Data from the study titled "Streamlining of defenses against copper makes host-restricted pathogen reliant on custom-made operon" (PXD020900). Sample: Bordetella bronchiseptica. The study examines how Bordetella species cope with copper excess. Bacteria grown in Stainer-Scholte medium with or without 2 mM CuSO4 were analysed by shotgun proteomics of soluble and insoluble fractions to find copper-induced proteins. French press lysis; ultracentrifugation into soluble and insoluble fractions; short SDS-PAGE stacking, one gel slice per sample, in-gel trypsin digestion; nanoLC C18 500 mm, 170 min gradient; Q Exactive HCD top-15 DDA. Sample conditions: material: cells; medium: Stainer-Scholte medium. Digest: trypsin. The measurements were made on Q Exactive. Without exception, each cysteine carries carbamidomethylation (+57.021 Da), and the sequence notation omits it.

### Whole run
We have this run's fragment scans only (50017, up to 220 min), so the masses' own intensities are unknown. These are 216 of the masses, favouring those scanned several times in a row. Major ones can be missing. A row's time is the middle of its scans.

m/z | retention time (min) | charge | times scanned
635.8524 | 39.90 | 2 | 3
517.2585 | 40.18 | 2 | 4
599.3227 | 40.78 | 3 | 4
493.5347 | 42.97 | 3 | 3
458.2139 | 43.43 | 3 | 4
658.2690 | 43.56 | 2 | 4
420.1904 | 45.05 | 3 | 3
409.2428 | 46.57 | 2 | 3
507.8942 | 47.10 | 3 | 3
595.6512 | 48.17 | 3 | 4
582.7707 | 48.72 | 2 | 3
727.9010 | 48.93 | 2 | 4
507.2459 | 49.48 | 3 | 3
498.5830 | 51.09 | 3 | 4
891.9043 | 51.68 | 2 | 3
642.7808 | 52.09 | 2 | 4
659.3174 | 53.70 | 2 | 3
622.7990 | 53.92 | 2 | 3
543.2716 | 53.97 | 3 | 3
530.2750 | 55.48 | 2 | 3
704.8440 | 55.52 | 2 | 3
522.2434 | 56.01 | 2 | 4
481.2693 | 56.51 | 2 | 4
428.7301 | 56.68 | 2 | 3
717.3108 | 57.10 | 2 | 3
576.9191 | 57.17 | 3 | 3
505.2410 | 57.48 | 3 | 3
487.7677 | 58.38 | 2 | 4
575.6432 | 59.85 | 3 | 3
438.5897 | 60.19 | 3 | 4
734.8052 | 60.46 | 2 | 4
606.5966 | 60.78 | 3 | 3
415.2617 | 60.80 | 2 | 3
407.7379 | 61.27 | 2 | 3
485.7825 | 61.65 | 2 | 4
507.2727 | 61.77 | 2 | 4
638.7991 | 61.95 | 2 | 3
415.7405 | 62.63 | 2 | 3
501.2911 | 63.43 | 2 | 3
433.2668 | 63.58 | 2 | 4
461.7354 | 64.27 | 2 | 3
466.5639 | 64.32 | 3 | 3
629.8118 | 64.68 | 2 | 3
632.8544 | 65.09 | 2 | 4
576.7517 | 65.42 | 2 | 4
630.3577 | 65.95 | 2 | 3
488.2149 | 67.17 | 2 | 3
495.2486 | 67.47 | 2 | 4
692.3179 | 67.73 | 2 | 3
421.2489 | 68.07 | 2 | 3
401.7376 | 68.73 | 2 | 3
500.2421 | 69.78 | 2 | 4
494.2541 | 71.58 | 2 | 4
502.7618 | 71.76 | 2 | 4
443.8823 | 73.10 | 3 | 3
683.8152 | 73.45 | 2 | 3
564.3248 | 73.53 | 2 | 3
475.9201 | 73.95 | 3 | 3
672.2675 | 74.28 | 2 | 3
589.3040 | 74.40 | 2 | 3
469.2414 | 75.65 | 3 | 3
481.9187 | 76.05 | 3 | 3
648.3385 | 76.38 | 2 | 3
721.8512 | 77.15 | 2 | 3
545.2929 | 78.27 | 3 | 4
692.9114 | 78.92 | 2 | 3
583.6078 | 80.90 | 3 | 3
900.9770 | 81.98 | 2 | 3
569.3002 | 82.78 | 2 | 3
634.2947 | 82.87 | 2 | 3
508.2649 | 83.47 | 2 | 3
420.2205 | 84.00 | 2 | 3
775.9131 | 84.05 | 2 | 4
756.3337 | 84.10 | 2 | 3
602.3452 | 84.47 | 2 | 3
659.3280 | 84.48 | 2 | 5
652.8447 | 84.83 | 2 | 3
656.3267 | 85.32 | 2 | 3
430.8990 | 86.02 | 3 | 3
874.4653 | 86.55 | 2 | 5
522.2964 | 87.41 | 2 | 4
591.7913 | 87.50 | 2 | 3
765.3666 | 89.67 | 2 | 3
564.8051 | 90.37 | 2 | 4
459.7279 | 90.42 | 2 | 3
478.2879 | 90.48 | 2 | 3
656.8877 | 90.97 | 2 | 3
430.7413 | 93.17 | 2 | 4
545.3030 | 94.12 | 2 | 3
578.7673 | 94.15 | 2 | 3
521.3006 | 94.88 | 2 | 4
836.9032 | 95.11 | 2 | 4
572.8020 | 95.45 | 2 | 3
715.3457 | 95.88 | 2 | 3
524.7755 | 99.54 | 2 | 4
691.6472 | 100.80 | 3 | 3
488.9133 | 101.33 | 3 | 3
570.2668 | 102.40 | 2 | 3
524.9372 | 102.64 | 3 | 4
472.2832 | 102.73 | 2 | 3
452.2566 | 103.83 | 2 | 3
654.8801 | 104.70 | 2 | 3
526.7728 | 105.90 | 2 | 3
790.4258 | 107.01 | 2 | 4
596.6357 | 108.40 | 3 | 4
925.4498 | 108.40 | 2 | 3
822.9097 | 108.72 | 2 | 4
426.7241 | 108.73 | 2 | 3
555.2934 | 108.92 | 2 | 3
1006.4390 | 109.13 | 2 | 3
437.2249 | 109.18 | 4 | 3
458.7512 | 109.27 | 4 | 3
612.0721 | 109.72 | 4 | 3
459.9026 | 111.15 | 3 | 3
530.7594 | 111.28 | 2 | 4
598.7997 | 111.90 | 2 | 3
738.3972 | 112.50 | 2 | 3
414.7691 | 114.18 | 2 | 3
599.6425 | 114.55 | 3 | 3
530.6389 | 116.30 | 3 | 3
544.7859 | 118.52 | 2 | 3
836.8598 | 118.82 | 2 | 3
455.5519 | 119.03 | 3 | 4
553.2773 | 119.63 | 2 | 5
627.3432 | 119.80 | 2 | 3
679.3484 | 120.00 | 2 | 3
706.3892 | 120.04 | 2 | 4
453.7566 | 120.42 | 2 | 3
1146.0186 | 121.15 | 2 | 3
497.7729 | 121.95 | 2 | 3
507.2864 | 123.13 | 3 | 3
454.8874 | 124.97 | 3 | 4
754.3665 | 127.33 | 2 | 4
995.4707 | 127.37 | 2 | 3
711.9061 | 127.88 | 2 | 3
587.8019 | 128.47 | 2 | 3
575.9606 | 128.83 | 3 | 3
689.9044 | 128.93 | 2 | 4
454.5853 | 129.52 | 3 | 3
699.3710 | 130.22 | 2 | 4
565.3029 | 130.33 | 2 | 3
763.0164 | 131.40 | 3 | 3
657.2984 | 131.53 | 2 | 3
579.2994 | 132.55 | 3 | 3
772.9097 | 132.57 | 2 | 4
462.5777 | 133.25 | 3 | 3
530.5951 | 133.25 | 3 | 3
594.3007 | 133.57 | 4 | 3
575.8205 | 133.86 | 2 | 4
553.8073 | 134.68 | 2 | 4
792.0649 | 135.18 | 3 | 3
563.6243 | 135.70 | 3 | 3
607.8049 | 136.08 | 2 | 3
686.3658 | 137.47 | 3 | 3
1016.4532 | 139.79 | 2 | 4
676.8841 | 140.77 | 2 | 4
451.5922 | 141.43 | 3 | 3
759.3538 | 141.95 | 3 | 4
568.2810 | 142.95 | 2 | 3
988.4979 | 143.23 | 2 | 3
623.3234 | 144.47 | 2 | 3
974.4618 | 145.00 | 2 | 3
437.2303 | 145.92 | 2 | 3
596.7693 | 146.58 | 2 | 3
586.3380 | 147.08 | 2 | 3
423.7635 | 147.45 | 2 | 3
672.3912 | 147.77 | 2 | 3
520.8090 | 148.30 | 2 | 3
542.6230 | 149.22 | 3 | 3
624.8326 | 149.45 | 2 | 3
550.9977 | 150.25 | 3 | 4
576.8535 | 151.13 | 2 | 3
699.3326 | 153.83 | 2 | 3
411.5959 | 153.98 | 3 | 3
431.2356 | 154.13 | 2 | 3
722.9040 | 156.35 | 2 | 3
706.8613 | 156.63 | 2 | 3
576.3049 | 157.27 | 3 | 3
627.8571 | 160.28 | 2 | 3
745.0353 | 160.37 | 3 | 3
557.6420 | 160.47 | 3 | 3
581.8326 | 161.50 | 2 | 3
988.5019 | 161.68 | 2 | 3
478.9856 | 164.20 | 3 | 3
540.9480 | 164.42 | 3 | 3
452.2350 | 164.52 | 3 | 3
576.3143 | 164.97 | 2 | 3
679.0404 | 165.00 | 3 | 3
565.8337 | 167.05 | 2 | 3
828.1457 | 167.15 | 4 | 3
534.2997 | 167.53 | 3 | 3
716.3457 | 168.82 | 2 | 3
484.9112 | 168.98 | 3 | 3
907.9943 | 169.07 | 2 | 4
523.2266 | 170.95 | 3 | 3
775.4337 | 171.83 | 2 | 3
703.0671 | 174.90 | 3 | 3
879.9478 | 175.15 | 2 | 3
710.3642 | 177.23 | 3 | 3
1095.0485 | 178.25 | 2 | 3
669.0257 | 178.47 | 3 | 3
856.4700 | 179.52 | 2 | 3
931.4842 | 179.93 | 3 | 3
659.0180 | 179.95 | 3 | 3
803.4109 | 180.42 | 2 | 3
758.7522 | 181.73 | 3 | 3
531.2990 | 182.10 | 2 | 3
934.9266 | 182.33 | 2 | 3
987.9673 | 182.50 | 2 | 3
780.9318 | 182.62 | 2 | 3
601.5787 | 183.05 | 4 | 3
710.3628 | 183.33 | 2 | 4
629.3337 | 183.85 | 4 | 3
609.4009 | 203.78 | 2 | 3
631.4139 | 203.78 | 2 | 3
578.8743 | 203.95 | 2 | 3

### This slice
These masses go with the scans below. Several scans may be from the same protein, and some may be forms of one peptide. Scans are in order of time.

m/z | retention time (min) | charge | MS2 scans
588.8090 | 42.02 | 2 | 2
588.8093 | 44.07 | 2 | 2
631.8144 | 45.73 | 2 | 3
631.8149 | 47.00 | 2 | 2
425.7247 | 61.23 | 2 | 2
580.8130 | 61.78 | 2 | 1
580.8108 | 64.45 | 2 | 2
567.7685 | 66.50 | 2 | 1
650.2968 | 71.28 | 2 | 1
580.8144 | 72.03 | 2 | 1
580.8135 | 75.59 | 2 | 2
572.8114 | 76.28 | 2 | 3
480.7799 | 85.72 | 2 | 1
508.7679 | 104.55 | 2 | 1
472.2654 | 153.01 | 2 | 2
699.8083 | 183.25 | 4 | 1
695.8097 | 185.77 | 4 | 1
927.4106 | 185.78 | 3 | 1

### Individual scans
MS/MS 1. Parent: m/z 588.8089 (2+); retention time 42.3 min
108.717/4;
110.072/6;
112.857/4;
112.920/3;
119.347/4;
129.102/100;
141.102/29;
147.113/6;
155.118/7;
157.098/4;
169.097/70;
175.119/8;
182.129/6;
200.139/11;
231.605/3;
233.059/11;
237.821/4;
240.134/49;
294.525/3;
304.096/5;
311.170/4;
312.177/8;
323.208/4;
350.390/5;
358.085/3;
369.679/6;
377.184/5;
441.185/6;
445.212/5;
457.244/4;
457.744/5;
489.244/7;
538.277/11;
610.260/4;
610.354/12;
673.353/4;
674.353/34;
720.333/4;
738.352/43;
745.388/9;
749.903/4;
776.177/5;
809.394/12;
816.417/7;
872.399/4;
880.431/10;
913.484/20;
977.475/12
ID: KAPAAPSIM(+15.99)M(+15.99)K
Assignment confidence: very strong
Protein: Small ribosomal subunit protein bS6 (rpsF, Q7WL35)
Assignments: y1-H2O 129.102, y1 147.113, b2-H2O 182.129, b2 200.139, internal-APA 240.134, internal-APAA 311.170, b7²⁺ 312.177, y6²⁺ 369.679, y3-CH4SO 377.184, y3 441.185, internal-PSIM(+15.99) 445.212, y9-CH4SO²⁺ 457.244, y9²⁺ 489.244, y6-CH4SO 674.353, y6-H2O 720.333, y6 738.352, y7-CH4SO 745.388, y7 809.394, y8 880.431, y9-CH4SO 913.484, y9 977.475

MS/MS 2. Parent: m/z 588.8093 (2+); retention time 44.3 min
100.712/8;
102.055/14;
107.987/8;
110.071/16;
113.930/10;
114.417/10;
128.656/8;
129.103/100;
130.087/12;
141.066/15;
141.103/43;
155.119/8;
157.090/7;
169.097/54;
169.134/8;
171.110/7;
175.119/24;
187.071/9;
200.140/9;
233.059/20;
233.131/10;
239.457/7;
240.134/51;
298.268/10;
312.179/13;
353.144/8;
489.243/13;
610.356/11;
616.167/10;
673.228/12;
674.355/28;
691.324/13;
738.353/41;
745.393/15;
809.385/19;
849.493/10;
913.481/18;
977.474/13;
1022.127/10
Same precursor as scan 1, but 2 min later. The peaks in common include scan 1's b2, b7²⁺, y6, y7, y9 and y9²⁺.
ID: KAPAAPSIM(+15.99)M(+15.99)K
Assignment confidence: strong
Protein: Small ribosomal subunit protein bS6 (rpsF, Q7WL35)
Assignments: y1-H2O 129.103, y1-NH3 130.087, b2 200.140, b7²⁺ 312.179, y9²⁺ 489.243, y6-CH4SO 674.355, y6 738.353, y7-CH4SO 745.393, y7 809.385, y9-CH4SO 913.481, y9 977.474

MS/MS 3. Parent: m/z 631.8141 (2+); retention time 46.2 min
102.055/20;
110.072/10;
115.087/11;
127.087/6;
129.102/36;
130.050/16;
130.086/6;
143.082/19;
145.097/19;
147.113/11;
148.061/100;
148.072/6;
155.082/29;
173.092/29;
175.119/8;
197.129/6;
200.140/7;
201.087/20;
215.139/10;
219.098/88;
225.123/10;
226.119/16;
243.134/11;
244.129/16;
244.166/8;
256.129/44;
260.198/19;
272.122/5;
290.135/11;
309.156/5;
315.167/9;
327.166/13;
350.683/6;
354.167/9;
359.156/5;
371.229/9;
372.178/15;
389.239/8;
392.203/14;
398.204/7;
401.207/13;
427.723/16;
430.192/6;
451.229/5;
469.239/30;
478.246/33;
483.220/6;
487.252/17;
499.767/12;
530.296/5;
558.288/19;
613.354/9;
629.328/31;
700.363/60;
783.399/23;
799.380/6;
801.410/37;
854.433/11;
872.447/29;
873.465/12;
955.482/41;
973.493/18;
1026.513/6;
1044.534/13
ID: KASAEAAATATAAE
Assignment confidence: very strong
Protein: Small ribosomal subunit protein bS6 (rpsF, Q7WL35)
Assignments: immonium E 102.055, internal-AA-CO 115.087, y1-H2O 130.050, internal-AA 143.082, internal-AT-CO 145.097, y1 148.061, internal-AT-H2O 155.082, internal-AT 173.092, b2 200.140, y2-H2O 201.087, y2 219.098, internal-AAT-H2O 226.119, internal-AAT 244.129, y3-H2O 272.122, y3 290.135, b7²⁺ 315.167, b8²⁺ 350.683, internal-ASAE 359.156, b9-H2O²⁺ 392.203, b9²⁺ 401.207, b10-H2O²⁺ 427.723, b5-H2O 469.239, b11-H2O²⁺ 478.246, b5 487.252, a6 530.296, b6 558.288, b7 629.328, b8 700.363, b9-H2O 783.399, b9 801.410, b10-H2O 854.433, b10 872.447, b11-H2O 955.482, b11 973.493, b12-H2O 1026.513, b12 1044.534

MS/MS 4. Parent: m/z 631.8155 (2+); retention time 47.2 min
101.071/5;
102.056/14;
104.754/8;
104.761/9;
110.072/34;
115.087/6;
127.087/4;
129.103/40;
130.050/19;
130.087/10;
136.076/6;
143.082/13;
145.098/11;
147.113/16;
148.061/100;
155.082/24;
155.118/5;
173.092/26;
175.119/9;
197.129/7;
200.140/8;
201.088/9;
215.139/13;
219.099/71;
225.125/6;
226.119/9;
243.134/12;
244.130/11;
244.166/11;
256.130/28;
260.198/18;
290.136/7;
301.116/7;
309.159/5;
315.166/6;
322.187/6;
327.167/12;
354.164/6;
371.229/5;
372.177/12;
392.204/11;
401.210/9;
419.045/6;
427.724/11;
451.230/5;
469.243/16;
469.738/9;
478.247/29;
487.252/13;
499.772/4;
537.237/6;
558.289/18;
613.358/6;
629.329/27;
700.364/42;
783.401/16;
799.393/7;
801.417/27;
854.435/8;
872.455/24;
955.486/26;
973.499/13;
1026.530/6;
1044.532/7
Same precursor as scan 3. Shared peaks include scan 3's b9, b9²⁺, b10, b11, b12, y1, y2 and y3.
ID: KASAEAAATATAAE
Assignment confidence: very strong
Protein: Small ribosomal subunit protein bS6 (rpsF, Q7WL35)
Assignments: immonium E 102.056, internal-AA-CO 115.087, y1-H2O 130.050, internal-AA 143.082, internal-AT-CO 145.098, y1 148.061, internal-AT-H2O 155.082, internal-AT 173.092, b2 200.140, y2-H2O 201.088, y2 219.099, internal-AAT-H2O 226.119, internal-AAT 244.130, y3 290.136, b7²⁺ 315.166, b9-H2O²⁺ 392.204, b9²⁺ 401.210, b10-H2O²⁺ 427.724, b5-H2O 469.243, b11-H2O²⁺ 478.247, b5 487.252, b6 558.289, b7 629.329, b8 700.364, b9-H2O 783.401, b9 801.417, b10-H2O 854.435, b10 872.455, b11-H2O 955.486, b11 973.499, b12-H2O 1026.530, b12 1044.532

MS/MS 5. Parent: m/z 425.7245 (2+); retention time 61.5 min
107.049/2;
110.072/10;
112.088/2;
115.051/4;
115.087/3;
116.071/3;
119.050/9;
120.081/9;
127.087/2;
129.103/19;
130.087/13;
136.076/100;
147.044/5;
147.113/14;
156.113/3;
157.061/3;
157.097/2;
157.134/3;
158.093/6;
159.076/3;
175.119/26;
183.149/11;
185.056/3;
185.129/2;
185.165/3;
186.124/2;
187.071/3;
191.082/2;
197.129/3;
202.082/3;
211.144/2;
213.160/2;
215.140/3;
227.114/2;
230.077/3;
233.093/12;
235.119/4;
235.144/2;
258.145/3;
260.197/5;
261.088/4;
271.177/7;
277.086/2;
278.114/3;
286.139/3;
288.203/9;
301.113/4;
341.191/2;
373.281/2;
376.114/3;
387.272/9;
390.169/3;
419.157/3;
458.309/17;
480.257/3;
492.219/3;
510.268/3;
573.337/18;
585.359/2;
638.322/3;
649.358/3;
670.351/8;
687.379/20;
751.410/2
ID: YNDAVLR
Assignment confidence: very strong
Protein: Small ribosomal subunit protein bS6 (rpsF, Q7WL35)
Assignments: immonium R-NH3 112.088, immonium Y 136.076, y1-NH3 158.093, internal-DA-CO 159.076, y1 175.119, internal-VL-CO 185.165, internal-DA 187.071, internal-ND-CO 202.082, internal-VL 213.160, internal-ND 230.077, b2-NH3 261.088, y2-NH3 271.177, b2 278.114, internal-DAV 286.139, y2 288.203, internal-NDA 301.113, b3-NH3 376.114, y3 387.272, y4 458.309, y5 573.337, y6-NH3 670.351, y6 687.379

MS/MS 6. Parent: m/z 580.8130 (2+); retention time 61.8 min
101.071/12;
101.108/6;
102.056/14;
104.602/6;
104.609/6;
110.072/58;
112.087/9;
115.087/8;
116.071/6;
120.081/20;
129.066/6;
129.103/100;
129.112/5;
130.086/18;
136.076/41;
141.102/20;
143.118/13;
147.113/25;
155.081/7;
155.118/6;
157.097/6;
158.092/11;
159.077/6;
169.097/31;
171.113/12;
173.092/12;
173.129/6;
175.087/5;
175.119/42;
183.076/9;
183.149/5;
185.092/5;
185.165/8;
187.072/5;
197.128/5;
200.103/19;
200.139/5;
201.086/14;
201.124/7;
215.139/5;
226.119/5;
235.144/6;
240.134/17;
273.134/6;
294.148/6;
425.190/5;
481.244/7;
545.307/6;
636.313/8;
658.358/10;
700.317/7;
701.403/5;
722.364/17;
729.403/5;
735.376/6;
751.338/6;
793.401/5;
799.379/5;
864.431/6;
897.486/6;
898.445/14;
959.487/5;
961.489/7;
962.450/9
Relative to scan 1, the neutral mass is about 15.99 Da lighter. Recurring here: that scan's b2 and y1. Moved by the same mass: scan 1's y3 to 425.190, y6 to 722.364, y7 to 793.401, y8 to 864.431, y9 to 961.489.
ID: KAPAAPSIMM(+15.99)K
Assignment confidence: moderate
Not ruled out: KAPAAPSIM(+15.99)MK - very weak
Protein: Small ribosomal subunit protein bS6 (rpsF, Q7WL35)
Assignments for the leading candidate: a1 101.108, y1-H2O 129.103, y1-NH3 130.086, y1 147.113, b2 200.139, y2 294.148, y3 425.190, y9²⁺ 481.244, y6-CH4SO 658.358, y6 722.364, y7-CH4SO 729.403, y7 793.401, y8 864.431, y9-CH4SO 897.486, y9 961.489

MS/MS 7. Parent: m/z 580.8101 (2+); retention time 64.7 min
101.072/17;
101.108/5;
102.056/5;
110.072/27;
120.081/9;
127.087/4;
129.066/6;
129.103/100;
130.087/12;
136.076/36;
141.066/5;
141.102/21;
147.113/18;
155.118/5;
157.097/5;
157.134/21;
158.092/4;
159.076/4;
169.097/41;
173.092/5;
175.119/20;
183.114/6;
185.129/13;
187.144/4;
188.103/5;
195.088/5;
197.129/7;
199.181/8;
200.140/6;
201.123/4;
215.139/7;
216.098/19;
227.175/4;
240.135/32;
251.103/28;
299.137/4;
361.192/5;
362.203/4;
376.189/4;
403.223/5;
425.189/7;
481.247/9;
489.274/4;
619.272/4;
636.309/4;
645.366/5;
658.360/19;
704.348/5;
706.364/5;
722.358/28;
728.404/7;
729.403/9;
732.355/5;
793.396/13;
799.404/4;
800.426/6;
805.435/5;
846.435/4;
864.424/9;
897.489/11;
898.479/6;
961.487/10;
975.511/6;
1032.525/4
Compared with scan 1, this peptide measures about 16.00 Da lighter. The peaks in common include scan 1's b2 and y1. Shifted by that mass, divided by the ion's charge: that scan's y3 to 425.189, y6 to 722.358, y7 to 793.396, y9 to 961.487, y9²⁺ to 481.247.
ID: KAPAAPSIM(+15.99)MK
Assignment confidence: weak
Not ruled out: KAPAAPSIMM(+15.99)K - weak
Protein: Small ribosomal subunit protein bS6 (rpsF, Q7WL35)
Assignments for the leading candidate: a1 101.108, y1-H2O 129.103, y1-NH3 130.087, y1 147.113, b2-NH3 183.114, b2 200.140, y3-CH4SO 361.192, y3 425.189, y9²⁺ 481.247, y6-CH4SO 658.360, y6-H2O 704.348, y6 722.358, y7-CH4SO 729.403, y7 793.396, y9-CH4SO 897.489, y9 961.487, y10 1032.525

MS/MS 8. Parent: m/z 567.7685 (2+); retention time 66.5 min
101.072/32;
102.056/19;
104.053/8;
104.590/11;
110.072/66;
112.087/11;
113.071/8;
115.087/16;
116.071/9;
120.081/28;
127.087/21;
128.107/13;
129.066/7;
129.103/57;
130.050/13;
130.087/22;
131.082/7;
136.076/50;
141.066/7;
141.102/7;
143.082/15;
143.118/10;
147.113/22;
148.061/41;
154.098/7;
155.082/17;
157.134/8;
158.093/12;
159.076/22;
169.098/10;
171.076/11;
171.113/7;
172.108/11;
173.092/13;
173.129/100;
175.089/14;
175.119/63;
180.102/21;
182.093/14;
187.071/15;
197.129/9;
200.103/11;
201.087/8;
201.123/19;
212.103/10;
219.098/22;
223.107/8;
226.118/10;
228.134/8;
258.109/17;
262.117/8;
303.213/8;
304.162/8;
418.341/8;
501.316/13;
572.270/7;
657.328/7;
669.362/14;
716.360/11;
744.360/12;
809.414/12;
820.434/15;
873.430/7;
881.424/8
Compared with scan 3, this peptide measures about 128.09 Da lighter. Shared peaks include that scan's y1 and y2. Moved by the same mass: scan 3's b8 to 572.270 (b7 here), b10 to 744.360 (b9 here).
ID: ASAEAAATATAAE
Assignment confidence: strong
Protein: Small ribosomal subunit protein bS6 (rpsF, Q7WL35)
Assignments: immonium E 102.056, y1-H2O 130.050, a2 131.082, b2-H2O 141.066, y1 148.061, b2 159.076, y2-H2O 201.087, b3-H2O 212.103, y2 219.098, b7 572.270, a9 716.360, b9 744.360

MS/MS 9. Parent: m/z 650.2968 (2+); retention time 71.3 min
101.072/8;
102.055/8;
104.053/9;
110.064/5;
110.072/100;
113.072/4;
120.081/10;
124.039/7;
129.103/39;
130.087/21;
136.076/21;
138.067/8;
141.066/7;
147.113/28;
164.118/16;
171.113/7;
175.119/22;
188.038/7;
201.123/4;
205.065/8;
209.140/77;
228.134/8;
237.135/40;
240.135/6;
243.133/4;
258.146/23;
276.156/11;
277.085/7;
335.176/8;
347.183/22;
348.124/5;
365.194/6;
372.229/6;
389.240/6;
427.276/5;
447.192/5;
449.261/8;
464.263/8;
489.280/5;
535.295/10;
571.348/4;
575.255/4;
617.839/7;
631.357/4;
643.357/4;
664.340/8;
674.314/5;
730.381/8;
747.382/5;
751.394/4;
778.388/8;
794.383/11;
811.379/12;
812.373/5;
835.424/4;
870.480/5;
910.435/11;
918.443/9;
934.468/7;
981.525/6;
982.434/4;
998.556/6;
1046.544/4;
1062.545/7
ID: unidentified
Part of the spectrum fits: HVQVAEM(+15.99)VIEK (2+), giving y1 147.113, b2 237.135, y2 276.156, b3 365.194, y3 389.240, b4 464.263, b5 535.295, b6 664.340, b7 811.379, y7 835.424, y9 1062.545

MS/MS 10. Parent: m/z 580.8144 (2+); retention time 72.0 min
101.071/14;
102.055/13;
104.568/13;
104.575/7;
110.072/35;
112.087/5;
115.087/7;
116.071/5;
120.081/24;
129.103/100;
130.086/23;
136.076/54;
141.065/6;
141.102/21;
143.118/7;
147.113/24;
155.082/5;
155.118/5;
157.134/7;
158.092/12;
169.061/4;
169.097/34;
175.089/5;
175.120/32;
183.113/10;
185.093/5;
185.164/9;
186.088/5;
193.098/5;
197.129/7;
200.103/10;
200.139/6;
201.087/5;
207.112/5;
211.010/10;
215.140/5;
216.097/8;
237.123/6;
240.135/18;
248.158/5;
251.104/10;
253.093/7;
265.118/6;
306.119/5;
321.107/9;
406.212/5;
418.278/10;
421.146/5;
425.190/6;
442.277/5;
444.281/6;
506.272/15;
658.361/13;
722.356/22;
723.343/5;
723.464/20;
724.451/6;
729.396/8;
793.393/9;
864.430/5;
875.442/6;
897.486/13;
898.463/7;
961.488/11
ID: KAPAAPSIM(+15.99)MK
Assignment confidence: weak
Not ruled out: KAPAAPSIMM(+15.99)K - weak
Protein: Small ribosomal subunit protein bS6 (rpsF, Q7WL35)
Assignments for the leading candidate: y1-H2O 129.103, y1-NH3 130.086, y1 147.113, b2-NH3 183.113, b2 200.139, y3 425.190, y6-CH4SO 658.361, y6 722.356, y7-CH4SO 729.396, y7 793.393, y8 864.430, y9-CH4SO 897.486, y9 961.488

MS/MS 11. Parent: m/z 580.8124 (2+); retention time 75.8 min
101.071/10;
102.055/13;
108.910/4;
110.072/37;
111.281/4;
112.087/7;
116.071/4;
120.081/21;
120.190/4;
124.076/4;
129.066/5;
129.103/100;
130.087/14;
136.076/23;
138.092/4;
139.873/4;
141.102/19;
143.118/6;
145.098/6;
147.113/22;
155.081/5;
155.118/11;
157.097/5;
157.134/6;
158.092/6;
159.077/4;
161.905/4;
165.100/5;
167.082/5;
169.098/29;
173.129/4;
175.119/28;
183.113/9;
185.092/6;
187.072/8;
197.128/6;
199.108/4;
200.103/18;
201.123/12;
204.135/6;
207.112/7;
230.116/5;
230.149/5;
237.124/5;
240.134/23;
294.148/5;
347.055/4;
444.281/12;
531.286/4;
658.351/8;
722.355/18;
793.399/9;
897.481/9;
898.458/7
ID: not identified

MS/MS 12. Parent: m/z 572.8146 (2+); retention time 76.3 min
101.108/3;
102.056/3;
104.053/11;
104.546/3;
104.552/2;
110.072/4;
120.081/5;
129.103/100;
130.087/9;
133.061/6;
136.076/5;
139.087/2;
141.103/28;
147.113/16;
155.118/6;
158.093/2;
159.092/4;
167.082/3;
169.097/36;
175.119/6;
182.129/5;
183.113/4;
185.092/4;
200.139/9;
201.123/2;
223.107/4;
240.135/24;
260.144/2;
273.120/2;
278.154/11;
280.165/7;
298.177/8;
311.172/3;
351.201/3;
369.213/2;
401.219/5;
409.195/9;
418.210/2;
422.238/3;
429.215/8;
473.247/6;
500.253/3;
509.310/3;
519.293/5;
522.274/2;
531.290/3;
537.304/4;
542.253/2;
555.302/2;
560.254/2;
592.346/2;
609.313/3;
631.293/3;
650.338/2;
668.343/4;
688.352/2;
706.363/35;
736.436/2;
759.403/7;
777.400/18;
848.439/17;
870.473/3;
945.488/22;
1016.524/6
Relative to scan 1, the neutral mass is about 31.99 Da lighter. Shared peaks include scan 1's b2 and y1. Moved by the same mass: that scan's y3 to 409.195, y6 to 706.363, y7 to 777.400, y8 to 848.439, y9 to 945.488.
ID: KAPAAPSIMMK
Assignment confidence: very strong
Protein: Small ribosomal subunit protein bS6 (rpsF, Q7WL35)
Assignments: a1 101.108, immonium M 104.053, y1-H2O 129.103, y1-NH3 130.087, internal-AP-CO 141.103, y1 147.113, internal-PS-H2O 167.082, internal-AP 169.097, b2-H2O 182.129, b2-NH3 183.113, internal-PS 185.092, b2 200.139, internal-SI 201.123, internal-APA 240.135, y2-H2O 260.144, y2 278.154, b3-NH3 280.165, internal-PSI 298.177, internal-APAA 311.172, b4-NH3 351.201, internal-APSI 369.213, y3 409.195, b5-NH3 422.238, internal-PSIM 429.215, y9²⁺ 473.247, y10-NH3²⁺ 500.253, b6-NH3 519.293, y4 522.274, internal-PAAPSI 537.304, internal-PSIMM 560.254, y5 609.313, y6-H2O 688.352, y6 706.363, b8 736.436, y7 777.400, y8 848.439, y9 945.488, y10 1016.524

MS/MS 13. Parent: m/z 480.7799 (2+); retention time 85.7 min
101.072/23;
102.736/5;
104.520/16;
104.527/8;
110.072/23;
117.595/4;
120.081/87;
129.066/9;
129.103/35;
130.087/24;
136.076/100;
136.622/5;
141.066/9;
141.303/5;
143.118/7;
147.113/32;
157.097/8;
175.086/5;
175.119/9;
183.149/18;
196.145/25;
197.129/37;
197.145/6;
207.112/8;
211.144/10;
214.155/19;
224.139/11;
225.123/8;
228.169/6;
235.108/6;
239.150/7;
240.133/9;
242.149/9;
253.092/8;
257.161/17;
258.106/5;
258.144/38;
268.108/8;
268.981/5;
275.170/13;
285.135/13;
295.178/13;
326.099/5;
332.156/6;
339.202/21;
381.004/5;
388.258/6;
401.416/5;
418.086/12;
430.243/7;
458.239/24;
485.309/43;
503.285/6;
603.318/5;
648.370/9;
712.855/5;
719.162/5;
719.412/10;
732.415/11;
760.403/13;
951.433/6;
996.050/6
ID: QLAYPIQK
Assignment confidence: very strong
Protein: Small ribosomal subunit protein bS6 (rpsF, Q7WL35)
Assignments: a1 101.072, y1-H2O 129.103, y1-NH3 130.087, immonium Y 136.076, y1 147.113, internal-PI-CO 183.149, internal-AY-CO 207.112, internal-PI 211.144, a2 214.155, b2-H2O 224.139, b2-NH3 225.123, internal-AY 235.108, b2 242.149, y2-H2O 257.161, y2-NH3 258.144, y2 275.170, b3-H2O 295.178, internal-PIQ 339.202, y3 388.258, b4-H2O 458.239, y4 485.309, y5 648.370, y6 719.412

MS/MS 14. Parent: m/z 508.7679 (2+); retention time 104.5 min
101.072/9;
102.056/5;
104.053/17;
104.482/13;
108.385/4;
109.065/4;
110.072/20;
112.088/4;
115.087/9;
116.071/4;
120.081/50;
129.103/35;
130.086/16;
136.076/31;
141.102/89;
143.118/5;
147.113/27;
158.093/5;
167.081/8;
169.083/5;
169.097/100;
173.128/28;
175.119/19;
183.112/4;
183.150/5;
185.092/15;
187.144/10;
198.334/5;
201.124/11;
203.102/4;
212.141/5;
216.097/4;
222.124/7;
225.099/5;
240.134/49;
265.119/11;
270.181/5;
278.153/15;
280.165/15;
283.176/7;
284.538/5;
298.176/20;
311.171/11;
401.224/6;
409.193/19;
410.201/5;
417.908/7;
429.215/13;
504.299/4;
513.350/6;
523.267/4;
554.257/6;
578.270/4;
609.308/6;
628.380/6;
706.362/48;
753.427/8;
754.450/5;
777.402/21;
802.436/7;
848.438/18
Against scan 12, this peptide measures about 128.09 Da lighter. Shared peaks include that scan's y1, y2, y3, y5, y6, y7 and y8.
ID: APAAPSIMMK
Assignment confidence: very strong
Protein: Small ribosomal subunit protein bS6 (rpsF, Q7WL35)
Assignments: immonium M 104.053, y1-H2O 129.103, y1-NH3 130.086, a2 141.102, y1 147.113, internal-PS-H2O 167.081, b2 169.097, internal-SI-CO 173.128, internal-SI-H2O 183.112, internal-PS 185.092, internal-SI 201.124, a3 212.141, b3-H2O 222.124, b3 240.134, y2 278.153, internal-PSI-H2O 280.165, a4 283.176, internal-PSI 298.176, b4 311.171, y3 409.193, internal-PSIM 429.215, y5 609.308, y6 706.362, y7 777.402, y8 848.438

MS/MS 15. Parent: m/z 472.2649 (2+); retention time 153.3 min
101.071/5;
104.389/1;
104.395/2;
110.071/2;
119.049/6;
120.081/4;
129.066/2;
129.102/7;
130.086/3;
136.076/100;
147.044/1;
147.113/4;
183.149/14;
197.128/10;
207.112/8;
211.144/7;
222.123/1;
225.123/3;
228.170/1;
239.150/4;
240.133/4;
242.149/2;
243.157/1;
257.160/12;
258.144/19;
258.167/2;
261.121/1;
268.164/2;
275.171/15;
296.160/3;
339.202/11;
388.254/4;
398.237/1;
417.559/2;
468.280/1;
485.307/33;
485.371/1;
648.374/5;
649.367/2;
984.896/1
Compared with scan 13, this peptide measures about 17.03 Da lighter. Recurring here: that scan's y1, y2, y3, y4 and y5. Moved by the same mass: that scan's b2 to 225.123.
ID: (-17.03)-QLAYPIQK
Assignment confidence: very strong
Protein: Small ribosomal subunit protein bS6 (rpsF, Q7WL35)
Assignments: immonium Q 101.071, y1-H2O 129.102, y1-NH3 130.086, immonium Y 136.076, y1 147.113, internal-PI-CO 183.149, a2 197.128, b2-H2O 207.112, internal-PI 211.144, b2 225.123, internal-IQ 242.149, y4²⁺ 243.157, y2-H2O 257.160, y2-NH3 258.144, internal-YP 261.121, a3 268.164, y2 275.171, b3 296.160, internal-PIQ 339.202, y3 388.254, y4-NH3 468.280, y4 485.307, y5 648.374

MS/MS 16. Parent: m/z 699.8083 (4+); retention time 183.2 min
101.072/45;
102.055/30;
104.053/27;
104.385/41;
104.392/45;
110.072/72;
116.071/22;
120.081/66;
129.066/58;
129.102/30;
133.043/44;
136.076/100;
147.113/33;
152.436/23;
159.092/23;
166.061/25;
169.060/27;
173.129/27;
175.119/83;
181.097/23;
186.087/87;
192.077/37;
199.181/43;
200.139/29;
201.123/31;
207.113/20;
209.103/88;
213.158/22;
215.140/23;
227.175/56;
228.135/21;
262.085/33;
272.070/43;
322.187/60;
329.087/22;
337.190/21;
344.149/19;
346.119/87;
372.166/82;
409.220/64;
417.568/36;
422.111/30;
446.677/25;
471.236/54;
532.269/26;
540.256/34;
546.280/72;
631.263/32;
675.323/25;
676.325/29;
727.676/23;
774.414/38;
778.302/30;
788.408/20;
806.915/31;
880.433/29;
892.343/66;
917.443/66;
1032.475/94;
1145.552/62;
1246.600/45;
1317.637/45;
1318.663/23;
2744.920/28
ID: AHYVCM(+15.99)NIECGQATLDELEHSFR
Assignment confidence: very strong
Protein: Small ribosomal subunit protein bS6 (rpsF, Q7WL35)
Assignments: immonium Q 101.072, immonium E 102.055, immonium M 104.053, immonium H 110.072, immonium F 120.081, immonium C(cam) 133.043, immonium Y 136.076, y1 175.119, internal-GQ 186.087, internal-NI-CO 200.139, b2 209.103, internal-TL 215.140, internal-NI 228.135, internal-M(+15.99)N 262.085, y2 322.187, internal-CGQ 346.119, b3 372.166, y3 409.220, b7²⁺ 446.677, b4 471.236, y4 546.280, b5 631.263, y5 675.323, b6 778.302, y6 788.408, b7 892.343, y7 917.443, y8 1032.475, y9 1145.552, y10 1246.600, y11 1317.637

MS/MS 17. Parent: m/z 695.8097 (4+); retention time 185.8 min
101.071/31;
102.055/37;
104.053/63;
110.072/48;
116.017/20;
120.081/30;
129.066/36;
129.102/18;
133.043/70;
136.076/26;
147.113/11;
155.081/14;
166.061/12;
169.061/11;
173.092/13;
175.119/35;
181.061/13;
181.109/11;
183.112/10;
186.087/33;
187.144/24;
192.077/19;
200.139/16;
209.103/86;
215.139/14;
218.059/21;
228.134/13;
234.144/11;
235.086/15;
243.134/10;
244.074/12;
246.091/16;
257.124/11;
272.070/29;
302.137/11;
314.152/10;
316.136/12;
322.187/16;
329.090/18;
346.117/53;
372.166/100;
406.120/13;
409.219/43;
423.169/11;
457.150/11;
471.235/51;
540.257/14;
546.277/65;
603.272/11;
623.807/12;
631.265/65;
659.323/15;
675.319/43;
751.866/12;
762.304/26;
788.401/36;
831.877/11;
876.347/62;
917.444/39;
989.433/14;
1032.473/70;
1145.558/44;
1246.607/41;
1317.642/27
Against scan 16, the neutral mass is about 15.99 Da lighter. Recurring here: scan 16's y4, y5, y6, y7, y8, y9, y10 and y11. Shifted by that mass: scan 16's b6 to 762.304, b7 to 876.347.
ID: AHYVCMNIECGQATLDELEHSFR
Assignment confidence: very strong
Protein: Small ribosomal subunit protein bS6 (rpsF, Q7WL35)
Assignments: immonium Q 101.071, immonium E 102.055, immonium M 104.053, immonium H 110.072, immonium F 120.081, immonium C(cam) 133.043, immonium Y 136.076, internal-AT-H2O 155.081, internal-AT 173.092, y1 175.119, a2 181.109, internal-GQ 186.087, internal-TL-CO 187.144, internal-NI-CO 200.139, b2 209.103, internal-TL 215.139, internal-CG 218.059, internal-NI 228.134, internal-IE 243.134, internal-MN 246.091, internal-GQA 257.124, b5²⁺ 316.136, y2 322.187, internal-CGQ 346.117, b3 372.166, internal-CMN 406.120, y3 409.219, internal-YVC 423.169, b4 471.235, y4 546.277, a5 603.272, y10²⁺ 623.807, b5 631.265, y11²⁺ 659.323, y5 675.319, y13²⁺ 751.866, b6 762.304, y6 788.401, y14²⁺ 831.877, b7 876.347, y7 917.444, b8 989.433, y8 1032.473, y9 1145.558, y10 1246.607, y11 1317.642

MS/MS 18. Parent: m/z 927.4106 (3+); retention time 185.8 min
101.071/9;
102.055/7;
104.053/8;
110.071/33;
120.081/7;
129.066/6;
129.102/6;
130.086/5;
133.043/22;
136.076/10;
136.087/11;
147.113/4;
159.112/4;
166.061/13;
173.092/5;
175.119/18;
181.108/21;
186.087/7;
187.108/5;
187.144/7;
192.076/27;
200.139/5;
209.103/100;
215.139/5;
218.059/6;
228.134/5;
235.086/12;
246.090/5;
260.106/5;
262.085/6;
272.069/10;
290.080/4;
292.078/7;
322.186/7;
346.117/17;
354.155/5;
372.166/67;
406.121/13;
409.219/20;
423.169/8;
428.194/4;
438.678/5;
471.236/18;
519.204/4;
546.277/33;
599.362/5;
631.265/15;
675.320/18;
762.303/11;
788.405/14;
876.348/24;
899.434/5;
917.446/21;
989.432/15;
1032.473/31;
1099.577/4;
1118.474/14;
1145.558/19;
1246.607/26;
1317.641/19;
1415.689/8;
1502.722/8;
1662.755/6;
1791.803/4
The same neutral mass as scan 17, at another charge and at about the same time. Recurring here: scan 17's y4, y5, y6, y7, y8, y9, y10 and y11.
ID: AHYVCMNIECGQATLDELEHSFR
Assignment confidence: very strong
Protein: Small ribosomal subunit protein bS6 (rpsF, Q7WL35)
Assignments: immonium Q 101.071, immonium E 102.055, immonium M 104.053, immonium H 110.071, immonium F 120.081, immonium C(cam) 133.043, immonium Y 136.076, internal-AT 173.092, y1 175.119, a2 181.108, internal-GQ 186.087, internal-TL-CO 187.144, internal-NI-CO 200.139, b2 209.103, internal-TL 215.139, internal-CG 218.059, internal-NI 228.134, internal-MN 246.090, internal-VC 260.106, internal-EC-CO 262.085, internal-EC-H2O 272.069, internal-EC 290.080, internal-CM 292.078, y2 322.186, internal-CGQ 346.117, b3-H2O 354.155, b3 372.166, internal-CMN 406.121, y3 409.219, internal-YVC 423.169, b7²⁺ 438.678, b4 471.236, internal-CMNI 519.204, y4 546.277, b5 631.265, y5 675.320, b6 762.303, y6 788.405, b7 876.348, y7-H2O 899.434, y7 917.446, b8 989.432, y8 1032.473, b9 1118.474, y9 1145.558, y10 1246.607, y11 1317.641, y13 1502.722, y14 1662.755, y15 1791.803

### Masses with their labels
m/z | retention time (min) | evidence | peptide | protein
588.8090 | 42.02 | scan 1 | KAPAAPSIM(+15.99)M(+15.99)K | rpsF
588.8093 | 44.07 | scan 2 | KAPAAPSIM(+15.99)M(+15.99)K | rpsF
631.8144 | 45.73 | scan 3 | KASAEAAATATAAE | rpsF
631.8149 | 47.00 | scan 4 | KASAEAAATATAAE | rpsF
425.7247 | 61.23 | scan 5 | YNDAVLR | rpsF
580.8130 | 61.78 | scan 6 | KAPAAPSIMM(+15.99)K (site uncertain) | rpsF
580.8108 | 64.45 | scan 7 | KAPAAPSIM(+15.99)MK (site uncertain) | rpsF
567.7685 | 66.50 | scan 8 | ASAEAAATATAAE | rpsF
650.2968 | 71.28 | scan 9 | not assigned | -
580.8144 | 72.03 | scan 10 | KAPAAPSIM(+15.99)MK (site uncertain) | rpsF
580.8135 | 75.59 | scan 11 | not assigned | -
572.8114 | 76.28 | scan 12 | KAPAAPSIMMK | rpsF
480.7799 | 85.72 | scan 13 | QLAYPIQK | rpsF
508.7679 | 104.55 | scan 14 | APAAPSIMMK | rpsF
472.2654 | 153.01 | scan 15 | (-17.03)-QLAYPIQK | rpsF
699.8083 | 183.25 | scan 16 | AHYVCM(+15.99)NIECGQATLDELEHSFR | rpsF
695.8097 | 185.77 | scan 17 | AHYVCMNIECGQATLDELEHSFR | rpsF
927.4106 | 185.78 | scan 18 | AHYVCMNIECGQATLDELEHSFR | rpsF

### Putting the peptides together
- Scans 1, 2, 3, 4, 5, 6, 7, 8, 10, 12, 13, 14, 15, 16, 17 and 18: 7 peptides of Small ribosomal subunit protein bS6 (rpsF, Q7WL35). These scans cover residues 46-53, 57-86, 94-104 and 113-126 of its 126 residues.